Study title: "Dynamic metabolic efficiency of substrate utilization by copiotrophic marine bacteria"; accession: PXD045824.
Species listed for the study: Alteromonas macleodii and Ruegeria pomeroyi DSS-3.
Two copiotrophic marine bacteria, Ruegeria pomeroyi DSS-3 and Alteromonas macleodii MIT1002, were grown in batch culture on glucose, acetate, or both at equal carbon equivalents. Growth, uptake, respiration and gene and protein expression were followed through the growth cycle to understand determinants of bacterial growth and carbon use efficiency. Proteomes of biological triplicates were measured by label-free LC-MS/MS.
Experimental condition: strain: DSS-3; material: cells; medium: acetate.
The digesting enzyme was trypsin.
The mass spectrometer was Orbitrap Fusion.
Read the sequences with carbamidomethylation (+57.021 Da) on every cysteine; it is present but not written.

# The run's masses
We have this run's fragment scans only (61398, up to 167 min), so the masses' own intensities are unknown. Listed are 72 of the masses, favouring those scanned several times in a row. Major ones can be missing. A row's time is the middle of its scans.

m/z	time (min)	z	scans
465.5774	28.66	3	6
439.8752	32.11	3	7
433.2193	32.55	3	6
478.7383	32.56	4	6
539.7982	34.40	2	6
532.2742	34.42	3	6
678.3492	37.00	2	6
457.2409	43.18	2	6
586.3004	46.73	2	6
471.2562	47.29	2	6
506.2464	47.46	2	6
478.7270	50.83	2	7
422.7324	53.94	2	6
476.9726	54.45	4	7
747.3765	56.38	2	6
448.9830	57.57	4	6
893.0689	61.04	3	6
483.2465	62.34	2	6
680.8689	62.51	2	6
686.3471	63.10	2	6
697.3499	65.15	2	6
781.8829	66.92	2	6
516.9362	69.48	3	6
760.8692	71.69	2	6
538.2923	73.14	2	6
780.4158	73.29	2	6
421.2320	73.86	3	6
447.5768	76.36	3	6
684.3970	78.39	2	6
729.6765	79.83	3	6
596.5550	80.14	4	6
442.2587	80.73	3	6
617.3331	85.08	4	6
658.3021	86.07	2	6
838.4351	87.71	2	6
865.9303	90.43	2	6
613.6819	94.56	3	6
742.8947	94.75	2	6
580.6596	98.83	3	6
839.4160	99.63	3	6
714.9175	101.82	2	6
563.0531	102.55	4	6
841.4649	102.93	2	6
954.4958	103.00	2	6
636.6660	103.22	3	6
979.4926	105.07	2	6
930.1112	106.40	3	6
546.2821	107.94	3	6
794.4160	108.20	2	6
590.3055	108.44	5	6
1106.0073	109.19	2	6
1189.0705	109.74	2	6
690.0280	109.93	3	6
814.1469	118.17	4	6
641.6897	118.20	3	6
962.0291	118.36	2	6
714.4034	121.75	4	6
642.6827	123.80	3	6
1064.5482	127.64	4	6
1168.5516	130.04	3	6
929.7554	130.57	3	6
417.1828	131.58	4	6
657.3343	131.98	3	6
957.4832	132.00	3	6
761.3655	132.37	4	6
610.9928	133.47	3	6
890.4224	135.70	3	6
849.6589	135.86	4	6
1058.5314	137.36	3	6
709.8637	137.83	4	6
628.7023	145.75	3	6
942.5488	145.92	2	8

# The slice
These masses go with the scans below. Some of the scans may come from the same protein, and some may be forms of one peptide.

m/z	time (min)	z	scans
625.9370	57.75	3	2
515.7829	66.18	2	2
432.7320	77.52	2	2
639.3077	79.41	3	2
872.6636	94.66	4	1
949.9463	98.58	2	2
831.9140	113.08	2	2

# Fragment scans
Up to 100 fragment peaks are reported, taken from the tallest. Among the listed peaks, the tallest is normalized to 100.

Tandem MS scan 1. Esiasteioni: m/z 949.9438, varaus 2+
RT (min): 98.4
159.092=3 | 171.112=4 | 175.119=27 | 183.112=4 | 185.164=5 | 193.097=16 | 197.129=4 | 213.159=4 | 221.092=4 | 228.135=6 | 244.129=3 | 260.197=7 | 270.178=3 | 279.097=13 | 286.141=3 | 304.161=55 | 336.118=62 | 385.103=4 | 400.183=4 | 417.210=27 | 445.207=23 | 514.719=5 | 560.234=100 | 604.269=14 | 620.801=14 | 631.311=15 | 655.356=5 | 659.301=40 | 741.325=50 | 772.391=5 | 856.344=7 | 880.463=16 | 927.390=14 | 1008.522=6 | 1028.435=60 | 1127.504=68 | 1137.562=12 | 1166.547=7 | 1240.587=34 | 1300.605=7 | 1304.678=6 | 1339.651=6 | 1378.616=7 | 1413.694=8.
Matched peaks: 175.119 = y1 +R, 304.161 = y2 +E, 604.269 = y5 +GQD, 741.325 = y6 +H, 856.344 = y7 +D, 927.390 = y8 +A, 1028.435 = y9 +T, 514.719 = y9^2+, 1127.504 = y10 +V, 1240.587 = y11 +I, 620.801 = y11^2+, 1339.651 = y12 +V, 445.207 = b4, 560.234 = b5 +D, 659.301 = b6 +V, 772.391 = b7 +I, 197.129 = a2, 417.210 = a4, 631.311 = a6, 171.112 = int. LG, 185.164 = int. VI-28, 193.097 = int. GY-28, 213.159 = int. VI, 221.092 = int. GY, 279.097 = int. YD, 336.118 = int. GYD
Proposed sequence: [-17.0265]-QLGYDVIVTADHGQDER, probability 99%
Protein: Type I phosphodiesterase/nucleotide pyrophosphatase family protein (SPO3000, Q5LP50)

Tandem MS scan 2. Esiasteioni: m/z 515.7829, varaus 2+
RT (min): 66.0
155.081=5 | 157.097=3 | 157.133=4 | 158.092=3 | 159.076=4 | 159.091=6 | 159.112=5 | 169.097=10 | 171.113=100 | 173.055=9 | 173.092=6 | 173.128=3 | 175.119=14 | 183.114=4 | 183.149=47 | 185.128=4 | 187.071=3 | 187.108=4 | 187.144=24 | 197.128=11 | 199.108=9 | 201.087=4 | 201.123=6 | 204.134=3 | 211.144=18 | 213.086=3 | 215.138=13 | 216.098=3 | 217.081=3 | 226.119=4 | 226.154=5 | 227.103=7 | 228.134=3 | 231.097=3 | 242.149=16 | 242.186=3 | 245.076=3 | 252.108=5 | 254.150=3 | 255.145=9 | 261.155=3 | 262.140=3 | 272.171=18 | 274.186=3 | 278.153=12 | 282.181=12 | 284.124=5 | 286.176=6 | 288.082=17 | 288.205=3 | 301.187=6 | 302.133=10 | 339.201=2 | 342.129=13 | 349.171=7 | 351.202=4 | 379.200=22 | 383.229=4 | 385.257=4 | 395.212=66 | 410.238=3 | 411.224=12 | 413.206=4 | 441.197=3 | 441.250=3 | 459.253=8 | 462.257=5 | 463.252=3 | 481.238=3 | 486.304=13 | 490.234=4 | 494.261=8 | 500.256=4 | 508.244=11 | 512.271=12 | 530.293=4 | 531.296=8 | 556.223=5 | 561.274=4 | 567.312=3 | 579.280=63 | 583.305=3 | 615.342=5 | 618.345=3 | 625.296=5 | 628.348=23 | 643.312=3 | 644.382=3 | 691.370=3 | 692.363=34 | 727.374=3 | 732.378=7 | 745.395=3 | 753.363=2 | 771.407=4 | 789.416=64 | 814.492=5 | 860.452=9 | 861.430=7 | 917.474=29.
Matched peaks: 278.153 = y2 +MK, 379.200 = y3 +T, 508.244 = y4 +E, 579.280 = y5 +A, 692.363 = y6 +I, 789.416 = y7 +P, 395.212 = y7^2+, 860.452 = y8 +A, 917.474 = y9 +G, 171.113 = b2 +LG, 242.149 = b3 +A, 339.201 = b4 +P, 490.234 = y4-18, 561.274 = y5-18, 771.407 = y7-18, 157.133 = int. IA-28, 169.097 = int. AP, 173.092 = int. AE-28, 183.149 = int. PI-28, 185.128 = int. IA, 201.087 = int. AE, 211.144 = int. PI, 213.086 = int. ET-18, 226.119 = int. GAP, 231.097 = int. ET, 282.181 = int. API, 284.124 = int. AET-18, 302.133 = int. AET, 411.224 = int. PIAE, 512.271 = int. PIAET, 643.312 = int. PIAETM
Proposed sequence: LGAPIAETMK, probability 99%
Protein: Type I phosphodiesterase/nucleotide pyrophosphatase family protein (SPO3000, Q5LP50)
Further peaks fit a co-eluting peptide: LKPEDVDEETLPR [z=3] - 175.119 = y1, 242.186 = b2, 272.171 = y2, 385.257 = y3, 486.304 = y4, 583.305 = b5, 615.342 = y5

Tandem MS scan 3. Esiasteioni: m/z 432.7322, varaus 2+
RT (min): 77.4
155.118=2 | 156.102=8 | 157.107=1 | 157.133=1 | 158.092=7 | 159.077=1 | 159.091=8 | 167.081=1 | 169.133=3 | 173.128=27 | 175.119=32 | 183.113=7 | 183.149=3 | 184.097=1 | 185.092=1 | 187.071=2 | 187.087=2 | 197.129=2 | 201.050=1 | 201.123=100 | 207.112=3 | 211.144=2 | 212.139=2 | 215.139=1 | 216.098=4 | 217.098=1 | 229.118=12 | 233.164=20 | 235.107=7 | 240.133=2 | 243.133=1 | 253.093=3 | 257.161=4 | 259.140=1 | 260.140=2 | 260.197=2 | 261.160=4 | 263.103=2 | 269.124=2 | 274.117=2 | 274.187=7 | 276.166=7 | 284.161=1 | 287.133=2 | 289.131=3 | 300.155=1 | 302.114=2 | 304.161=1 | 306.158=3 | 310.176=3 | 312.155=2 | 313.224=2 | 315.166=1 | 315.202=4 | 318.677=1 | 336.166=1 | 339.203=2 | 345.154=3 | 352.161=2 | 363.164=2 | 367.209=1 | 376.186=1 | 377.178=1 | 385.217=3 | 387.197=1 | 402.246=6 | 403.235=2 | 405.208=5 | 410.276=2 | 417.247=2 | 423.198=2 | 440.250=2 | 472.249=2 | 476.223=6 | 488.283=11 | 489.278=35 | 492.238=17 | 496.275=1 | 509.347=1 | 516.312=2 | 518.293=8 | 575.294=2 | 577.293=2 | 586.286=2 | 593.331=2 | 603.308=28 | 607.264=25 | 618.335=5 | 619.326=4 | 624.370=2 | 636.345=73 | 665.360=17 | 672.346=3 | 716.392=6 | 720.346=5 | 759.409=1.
Matched peaks: 175.119 = y1 +R, 274.187 = y2 +V, 402.246 = y3 +Q, 489.278 = y4 +S, 636.345 = y5 +F, 318.677 = y5^2+, 229.118 = b2 +DI, 376.186 = b3 +F, 157.107 = y1-18, 158.092 = y1-17, 257.161 = y2-17, 385.217 = y3-17, 472.249 = y4-17, 618.335 = y5-18, 201.123 = a2, 207.112 = int. FS-28, 216.098 = int. SQ, 217.098 = int. FS-18, 233.164 = int. IF-28, 235.107 = int. FS, 261.160 = int. IF, 315.166 = int. SQV, 345.154 = int. FSQ-18, 363.164 = int. FSQ
Proposed sequence: DIFSQVR, probability 99%
Protein: Type I phosphodiesterase/nucleotide pyrophosphatase family protein (SPO3000, Q5LP50)

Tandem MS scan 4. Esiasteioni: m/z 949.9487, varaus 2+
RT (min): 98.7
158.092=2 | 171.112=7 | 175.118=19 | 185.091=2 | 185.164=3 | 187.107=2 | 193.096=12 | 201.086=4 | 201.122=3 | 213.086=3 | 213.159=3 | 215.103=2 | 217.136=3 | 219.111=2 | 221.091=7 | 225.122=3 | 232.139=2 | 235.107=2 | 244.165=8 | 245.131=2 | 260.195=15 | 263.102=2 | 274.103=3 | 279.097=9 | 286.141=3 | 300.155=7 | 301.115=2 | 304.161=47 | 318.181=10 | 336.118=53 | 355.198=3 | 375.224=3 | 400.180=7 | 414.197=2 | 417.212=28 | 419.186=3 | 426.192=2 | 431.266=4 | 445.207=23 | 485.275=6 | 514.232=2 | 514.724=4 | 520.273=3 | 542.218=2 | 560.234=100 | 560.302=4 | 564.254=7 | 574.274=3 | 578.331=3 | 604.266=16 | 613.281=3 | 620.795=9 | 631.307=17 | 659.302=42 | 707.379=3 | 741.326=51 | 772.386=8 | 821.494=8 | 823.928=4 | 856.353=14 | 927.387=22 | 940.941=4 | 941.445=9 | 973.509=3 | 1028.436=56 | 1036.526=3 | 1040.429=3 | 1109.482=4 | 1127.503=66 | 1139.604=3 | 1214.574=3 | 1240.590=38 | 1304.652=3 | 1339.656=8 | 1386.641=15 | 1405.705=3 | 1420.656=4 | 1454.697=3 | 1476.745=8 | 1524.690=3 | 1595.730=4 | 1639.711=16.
The same precursor as scan 1 and at about the same time. Recurring here: scan 1's y7, y8, y9, y9^2+, y10, y11, y11^2+ and y12.
Matched peaks: 175.118 = y1 +R, 304.161 = y2 +E, 419.186 = y3 +D, 604.266 = y5 +GQ, 741.326 = y6 +H, 856.353 = y7 +D, 927.387 = y8 +A, 1028.436 = y9 +T, 514.724 = y9^2+, 1127.503 = y10 +V, 564.254 = y10^2+, 1240.590 = y11 +I, 620.795 = y11^2+, 1339.656 = y12 +V, 225.122 = b2 +[-17.0265]-QL, 445.207 = b4 +GY, 560.234 = b5 +D, 659.302 = b6 +V, 772.386 = b7 +I, 1595.730 = b15, 158.092 = y1-17, 542.218 = b5-18, 417.212 = a4, 631.307 = a6, 940.941 = precursor-18^2+, 171.112 = int. LG, 185.164 = int. VI-28, 187.107 = int. DV-28, 193.096 = int. GY-28, 201.122 = int. VT, 213.159 = int. VI, 215.103 = int. DV, 221.091 = int. GY, 279.097 = int. YD, 301.115 = int. GQD, 336.118 = int. GYD
Proposed sequence: [-17.0265]-QLGYDVIVTADHGQDER, probability 99%
Protein: Type I phosphodiesterase/nucleotide pyrophosphatase family protein (SPO3000, Q5LP50)

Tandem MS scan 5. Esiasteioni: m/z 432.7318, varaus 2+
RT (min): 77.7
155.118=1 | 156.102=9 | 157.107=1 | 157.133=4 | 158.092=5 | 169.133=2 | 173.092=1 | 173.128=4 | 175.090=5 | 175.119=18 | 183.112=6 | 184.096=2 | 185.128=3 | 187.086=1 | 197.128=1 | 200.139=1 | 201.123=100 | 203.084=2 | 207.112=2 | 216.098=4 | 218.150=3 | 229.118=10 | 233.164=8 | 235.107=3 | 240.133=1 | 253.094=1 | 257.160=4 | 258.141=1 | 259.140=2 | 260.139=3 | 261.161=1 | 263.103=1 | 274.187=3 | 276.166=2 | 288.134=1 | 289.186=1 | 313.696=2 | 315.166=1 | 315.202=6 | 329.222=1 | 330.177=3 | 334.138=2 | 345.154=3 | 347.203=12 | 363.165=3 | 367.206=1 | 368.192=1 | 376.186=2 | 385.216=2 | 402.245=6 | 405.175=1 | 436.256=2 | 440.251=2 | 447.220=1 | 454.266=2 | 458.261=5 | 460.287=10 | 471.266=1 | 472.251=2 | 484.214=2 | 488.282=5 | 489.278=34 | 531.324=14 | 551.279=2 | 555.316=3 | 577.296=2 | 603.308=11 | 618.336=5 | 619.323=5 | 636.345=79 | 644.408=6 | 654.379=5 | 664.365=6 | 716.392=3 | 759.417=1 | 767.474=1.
Same precursor as scan 3 and at about the same time. Shared peaks include that scan's b2, b3, y1, y2, y3, y4 and y5.
Matched peaks: 175.119 = y1 +R, 274.187 = y2 +V, 402.245 = y3 +Q, 489.278 = y4 +S, 636.345 = y5 +F, 229.118 = b2 +DI, 376.186 = b3 +F, 157.107 = y1-18, 158.092 = y1-17, 257.160 = y2-17, 385.216 = y3-17, 471.266 = y4-18, 472.251 = y4-17, 618.336 = y5-18, 619.323 = y5-17, 201.123 = a2, 207.112 = int. FS-28, 216.098 = int. SQ, 233.164 = int. IF-28, 235.107 = int. FS, 261.161 = int. IF, 315.166 = int. SQV, 345.154 = int. FSQ-18, 363.165 = int. FSQ
Proposed sequence: DIFSQVR, probability 99%
Protein: Type I phosphodiesterase/nucleotide pyrophosphatase family protein (SPO3000, Q5LP50)
Further peaks fit a co-eluting peptide: AMLDFAAK [z=2] - 203.084 = b2, 218.150 = y2, 289.186 = y3, 436.256 = y4, 551.279 = y5, 664.365 = y6

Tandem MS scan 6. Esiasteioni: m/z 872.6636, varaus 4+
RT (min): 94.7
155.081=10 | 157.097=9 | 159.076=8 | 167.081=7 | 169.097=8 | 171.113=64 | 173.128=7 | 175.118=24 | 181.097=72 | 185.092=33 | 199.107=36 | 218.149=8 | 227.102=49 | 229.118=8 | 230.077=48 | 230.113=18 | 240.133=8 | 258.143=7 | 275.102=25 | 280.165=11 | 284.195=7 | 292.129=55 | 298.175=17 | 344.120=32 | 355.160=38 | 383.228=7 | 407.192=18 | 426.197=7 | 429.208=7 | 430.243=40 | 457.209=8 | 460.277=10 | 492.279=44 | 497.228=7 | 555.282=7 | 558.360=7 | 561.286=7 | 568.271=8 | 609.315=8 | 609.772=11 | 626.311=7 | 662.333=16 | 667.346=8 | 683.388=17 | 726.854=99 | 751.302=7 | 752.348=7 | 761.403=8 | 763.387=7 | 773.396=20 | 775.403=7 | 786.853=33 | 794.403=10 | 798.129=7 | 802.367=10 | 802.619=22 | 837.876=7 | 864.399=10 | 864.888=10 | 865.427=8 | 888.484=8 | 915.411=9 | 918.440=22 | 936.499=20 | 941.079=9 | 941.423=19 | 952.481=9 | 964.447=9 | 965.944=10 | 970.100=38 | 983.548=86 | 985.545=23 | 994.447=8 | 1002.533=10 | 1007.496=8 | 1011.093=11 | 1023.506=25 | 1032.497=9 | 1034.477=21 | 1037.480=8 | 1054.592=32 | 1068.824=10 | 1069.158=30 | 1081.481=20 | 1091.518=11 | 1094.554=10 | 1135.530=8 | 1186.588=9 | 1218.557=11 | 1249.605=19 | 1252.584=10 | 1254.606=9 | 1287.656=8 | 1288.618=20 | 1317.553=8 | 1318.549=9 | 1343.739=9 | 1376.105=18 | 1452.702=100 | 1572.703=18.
Matched peaks: 175.118 = y1 +R, 763.387 = y7, 1081.481 = y10 +GCT, 1218.557 = y11 +H, 609.772 = y11^2+, 1572.703 = y14 +PQE, 786.853 = y14^2+, 915.411 = y17^2+ +GVT, 965.944 = y18^2+ +T, 1034.477 = y19^2+ +H, 1068.824 = y30^3+, 171.113 = b2 +AV, 284.195 = b3 +L, 1069.158 = y30^3+ 13C
Proposed sequence: AVLPSISASCYASIHTGVTPQEHGCTGNGNVFR, probability 90%
Protein: Type I phosphodiesterase/nucleotide pyrophosphatase family protein (SPO3000, Q5LP50)
Further peaks fit a co-eluting peptide: SAAPAPEQSLAPEPTLAPEQAAAVVAK [z=3] - 159.076 = b2, 218.149 = y2, 230.113 = b3, 558.360 = y6, 983.548 = y10, 1023.506 = b11, 1054.592 = y11, 1249.605 = b13

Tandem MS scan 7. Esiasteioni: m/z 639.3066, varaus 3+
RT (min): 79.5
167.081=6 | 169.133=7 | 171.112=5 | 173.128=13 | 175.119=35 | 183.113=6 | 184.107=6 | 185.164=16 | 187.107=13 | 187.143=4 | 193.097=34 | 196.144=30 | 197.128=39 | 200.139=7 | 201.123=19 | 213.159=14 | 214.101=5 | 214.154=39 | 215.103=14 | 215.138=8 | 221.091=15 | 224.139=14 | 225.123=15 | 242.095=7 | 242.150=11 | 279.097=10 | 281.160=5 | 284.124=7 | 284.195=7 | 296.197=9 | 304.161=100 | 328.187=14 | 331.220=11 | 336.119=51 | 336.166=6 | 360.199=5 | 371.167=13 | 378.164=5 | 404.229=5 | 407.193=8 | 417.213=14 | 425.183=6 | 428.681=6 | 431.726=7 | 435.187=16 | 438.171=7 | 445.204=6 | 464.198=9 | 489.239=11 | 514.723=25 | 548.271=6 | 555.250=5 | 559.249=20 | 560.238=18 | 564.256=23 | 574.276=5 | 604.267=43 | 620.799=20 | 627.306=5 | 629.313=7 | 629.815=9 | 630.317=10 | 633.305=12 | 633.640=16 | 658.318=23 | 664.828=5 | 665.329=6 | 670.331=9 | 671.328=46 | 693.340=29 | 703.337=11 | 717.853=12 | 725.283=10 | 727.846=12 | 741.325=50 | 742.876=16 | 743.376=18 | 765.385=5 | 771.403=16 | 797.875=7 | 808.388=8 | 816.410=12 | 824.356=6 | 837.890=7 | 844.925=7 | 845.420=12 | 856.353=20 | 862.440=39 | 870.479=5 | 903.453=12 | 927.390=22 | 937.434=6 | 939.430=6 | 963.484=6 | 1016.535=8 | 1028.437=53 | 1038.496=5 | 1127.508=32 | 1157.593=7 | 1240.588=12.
Against scan 4, the neutral mass is about 17.02 Da heavier. The peaks in common include that scan's y7, y8, y9, y9^2+, y10, y10^2+, y11 and y11^2+.
Matched peaks: 175.119 = y1 +R, 304.161 = y2 +E, 604.267 = y5 +GQD, 741.325 = y6 +H, 371.167 = y6^2+, 856.353 = y7 +D, 428.681 = y7^2+, 927.390 = y8 +A, 464.198 = y8^2+, 1028.437 = y9 +T, 514.723 = y9^2+, 1127.508 = y10 +V, 564.256 = y10^2+, 1240.588 = y11 +I, 620.799 = y11^2+, 670.331 = y12^2+ +V, 727.846 = y13^2+ +D, 837.890 = y15^2+ +GY, 242.150 = b2 +QL, 555.250 = y10-18^2+, 224.139 = b2-18, 225.123 = b2-17, 281.160 = b3-18, 445.204 = b4-17, 559.249 = b5-18, 560.238 = b5-17, 658.318 = b6-18, 771.403 = b7-18, 797.875 = b15-18^2+, 214.154 = a2, 633.305 = precursor-18^3+, 171.112 = int. LG, 173.128 = int. VT-28, 183.113 = int. VT-18, 185.164 = int. VI-28, 187.107 = int. DV-28, 193.097 = int. GY-28, 201.123 = int. VT, 213.159 = int. VI, 215.103 = int. DV, 221.091 = int. GY, 279.097 = int. YD, 328.187 = int. DVI, 336.119 = int. GYD, 378.164 = int. YDV, 435.187 = int. GYDV, 438.171 = int. DHGQ, 633.640 = precursor-18^3+ 13C
Proposed sequence: QLGYDVIVTADHGQDER, probability 99%
Protein: Type I phosphodiesterase/nucleotide pyrophosphatase family protein (SPO3000, Q5LP50)

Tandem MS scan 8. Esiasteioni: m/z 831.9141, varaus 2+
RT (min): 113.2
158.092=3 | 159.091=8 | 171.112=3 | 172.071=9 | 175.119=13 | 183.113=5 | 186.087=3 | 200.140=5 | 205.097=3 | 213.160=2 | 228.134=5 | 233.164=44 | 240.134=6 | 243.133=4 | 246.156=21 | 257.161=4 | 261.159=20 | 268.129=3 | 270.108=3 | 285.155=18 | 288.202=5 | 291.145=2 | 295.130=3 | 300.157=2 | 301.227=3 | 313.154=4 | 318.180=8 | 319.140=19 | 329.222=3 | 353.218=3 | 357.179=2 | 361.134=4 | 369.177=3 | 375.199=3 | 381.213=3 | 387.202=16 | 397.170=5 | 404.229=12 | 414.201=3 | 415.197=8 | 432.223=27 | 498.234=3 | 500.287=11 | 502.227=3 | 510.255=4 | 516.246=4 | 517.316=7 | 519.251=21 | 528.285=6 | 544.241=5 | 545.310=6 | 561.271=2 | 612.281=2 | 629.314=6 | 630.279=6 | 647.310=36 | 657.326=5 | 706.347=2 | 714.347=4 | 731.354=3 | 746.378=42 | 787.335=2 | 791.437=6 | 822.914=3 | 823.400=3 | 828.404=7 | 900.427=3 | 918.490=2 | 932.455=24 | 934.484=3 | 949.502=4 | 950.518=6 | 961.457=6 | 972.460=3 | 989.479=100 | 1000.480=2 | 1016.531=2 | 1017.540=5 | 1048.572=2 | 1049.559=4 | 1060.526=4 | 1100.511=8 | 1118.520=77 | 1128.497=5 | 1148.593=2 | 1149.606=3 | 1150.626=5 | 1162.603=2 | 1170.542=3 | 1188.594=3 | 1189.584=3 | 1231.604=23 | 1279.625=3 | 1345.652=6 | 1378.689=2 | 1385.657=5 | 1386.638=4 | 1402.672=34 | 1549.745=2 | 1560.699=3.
Matched peaks: 175.119 = y1 +R, 246.156 = y2 +A, 375.199 = y3 +E, 519.251 = y5 +SG, 647.310 = y6 +Q, 746.378 = y7 +V, 932.455 = y8 +W, 989.479 = y9 +G, 1118.520 = y10 +E, 1345.652 = y12 +NL, 1402.672 = y13 +G, 1549.745 = y14 +F, 261.159 = b2 +LF, 318.180 = b3 +G, 432.223 = b4 +N, 545.310 = b5 +L, 1231.604 = b11, 158.092 = y1-17, 502.227 = y5-17, 630.279 = y6-17, 972.460 = y9-17, 1100.511 = y10-18, 1385.657 = y13-17, 415.197 = b4-17, 528.285 = b5-17, 657.326 = b6-17, 714.347 = b7-17, 900.427 = b8-17, 233.164 = a2, 404.229 = a4, 517.316 = a5, 822.914 = precursor-18^2+, 823.400 = precursor-17^2+, 200.140 = int. NL-28, 205.097 = int. FG, 228.134 = int. NL, 243.133 = int. LE, 285.155 = int. GNL, 300.157 = int. LEG, 319.140 = int. FGN, 357.179 = int. NLE, 414.201 = int. GNLE, 159.091 = W immonium
Proposed sequence: LFGNLEGWVQSGEAR, probability 99%
Protein: Type I phosphodiesterase/nucleotide pyrophosphatase family protein (SPO3000, Q5LP50)
Further peaks fit a co-eluting peptide: NGQAQVAESGLDLVLATPPAMGGNGK [z=3] - 172.071 = b2, 731.354 = y8, 828.404 = y9, 1000.480 = y11, 1170.542 = b12

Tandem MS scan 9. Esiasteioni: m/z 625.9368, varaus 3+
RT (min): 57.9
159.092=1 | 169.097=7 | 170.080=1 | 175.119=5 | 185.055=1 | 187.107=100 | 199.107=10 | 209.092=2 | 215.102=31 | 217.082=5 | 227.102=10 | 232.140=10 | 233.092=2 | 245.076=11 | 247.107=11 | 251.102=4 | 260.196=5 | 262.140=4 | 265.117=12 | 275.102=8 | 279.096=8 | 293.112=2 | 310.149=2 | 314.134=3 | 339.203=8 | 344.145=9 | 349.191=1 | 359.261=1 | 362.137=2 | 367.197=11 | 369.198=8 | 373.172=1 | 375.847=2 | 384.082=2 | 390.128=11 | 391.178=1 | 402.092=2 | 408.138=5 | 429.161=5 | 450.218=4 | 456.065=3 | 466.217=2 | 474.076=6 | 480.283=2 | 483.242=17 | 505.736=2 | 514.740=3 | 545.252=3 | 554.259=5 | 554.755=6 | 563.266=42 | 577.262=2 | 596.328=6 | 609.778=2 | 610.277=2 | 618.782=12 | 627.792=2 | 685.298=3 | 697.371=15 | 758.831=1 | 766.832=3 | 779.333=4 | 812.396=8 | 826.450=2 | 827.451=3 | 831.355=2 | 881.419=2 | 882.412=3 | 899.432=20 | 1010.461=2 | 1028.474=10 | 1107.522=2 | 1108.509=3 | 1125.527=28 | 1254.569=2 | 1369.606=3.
Matched peaks: 175.119 = y1 +R, 232.140 = y2 +G, 369.198 = y3 +H, 483.242 = y4 +N, 596.328 = y5 +I, 697.371 = y6 +T, 349.191 = y6^2+, 812.396 = y7 +D, 899.432 = y8 +S, 450.218 = y8^2+, 1028.474 = y9 +E, 514.740 = y9^2+, 1125.527 = y10 +P, 563.266 = y10^2+, 1254.569 = y11 +E, 627.792 = y11^2+, 1369.606 = y12 +D, 685.298 = y12^2+, 766.832 = y13^2+ +Y, 831.355 = y14^2+ +E, 215.102 = b2 +DV, 344.145 = b3 +E, 466.217 = y4-17, 881.419 = y8-18, 882.412 = y8-17, 1010.461 = y9-18, 505.736 = y9-18^2+, 1107.522 = y10-18, 1108.509 = y10-17, 554.259 = y10-18^2+, 554.755 = y10-17^2+, 618.782 = y11-18^2+, 187.107 = a2, 199.107 = int. EP-28, 209.092 = int. EP-18, 217.082 = int. ES, 227.102 = int. EP, 245.076 = int. DE, 251.102 = int. YD-28, 265.117 = int. EY-28, 275.102 = int. EY-18, 279.096 = int. YD, 293.112 = int. EY, 314.134 = int. PES, 390.128 = int. EYD-18, 408.138 = int. EYD, 429.161 = int. PESD
Proposed sequence: DVEYDEPESDTINHGR, probability 99%
Protein: Type I phosphodiesterase/nucleotide pyrophosphatase family protein (SPO3000, Q5LP50)

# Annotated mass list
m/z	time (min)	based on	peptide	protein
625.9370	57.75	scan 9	DVEYDEPESDTINHGR	Type I phosphodiesterase/nucleotide pyrophosphatase family protein (Q5LP50)
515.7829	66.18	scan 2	LGAPIAETMK	Type I phosphodiesterase/nucleotide pyrophosphatase family protein (Q5LP50)
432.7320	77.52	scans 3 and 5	DIFSQVR	Type I phosphodiesterase/nucleotide pyrophosphatase family protein (Q5LP50)
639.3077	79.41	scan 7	QLGYDVIVTADHGQDER	Type I phosphodiesterase/nucleotide pyrophosphatase family protein (Q5LP50)
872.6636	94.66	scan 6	AVLPSISASCYASIHTGVTPQEHGCTGNGNVFR	Type I phosphodiesterase/nucleotide pyrophosphatase family protein (Q5LP50)
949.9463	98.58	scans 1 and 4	[-17.0265]-QLGYDVIVTADHGQDER	Type I phosphodiesterase/nucleotide pyrophosphatase family protein (Q5LP50)
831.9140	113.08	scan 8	LFGNLEGWVQSGEAR	Type I phosphodiesterase/nucleotide pyrophosphatase family protein (Q5LP50)

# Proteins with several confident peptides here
- Scans 1, 2, 3, 4, 5, 6, 7, 8 and 9: 6 peptides of Type I phosphodiesterase/nucleotide pyrophosphatase family protein (SPO3000, Q5LP50). These scans cover residues 54-68, 74-106, 111-117, 145-160, 237-253 and 296-305 of its 311 residues.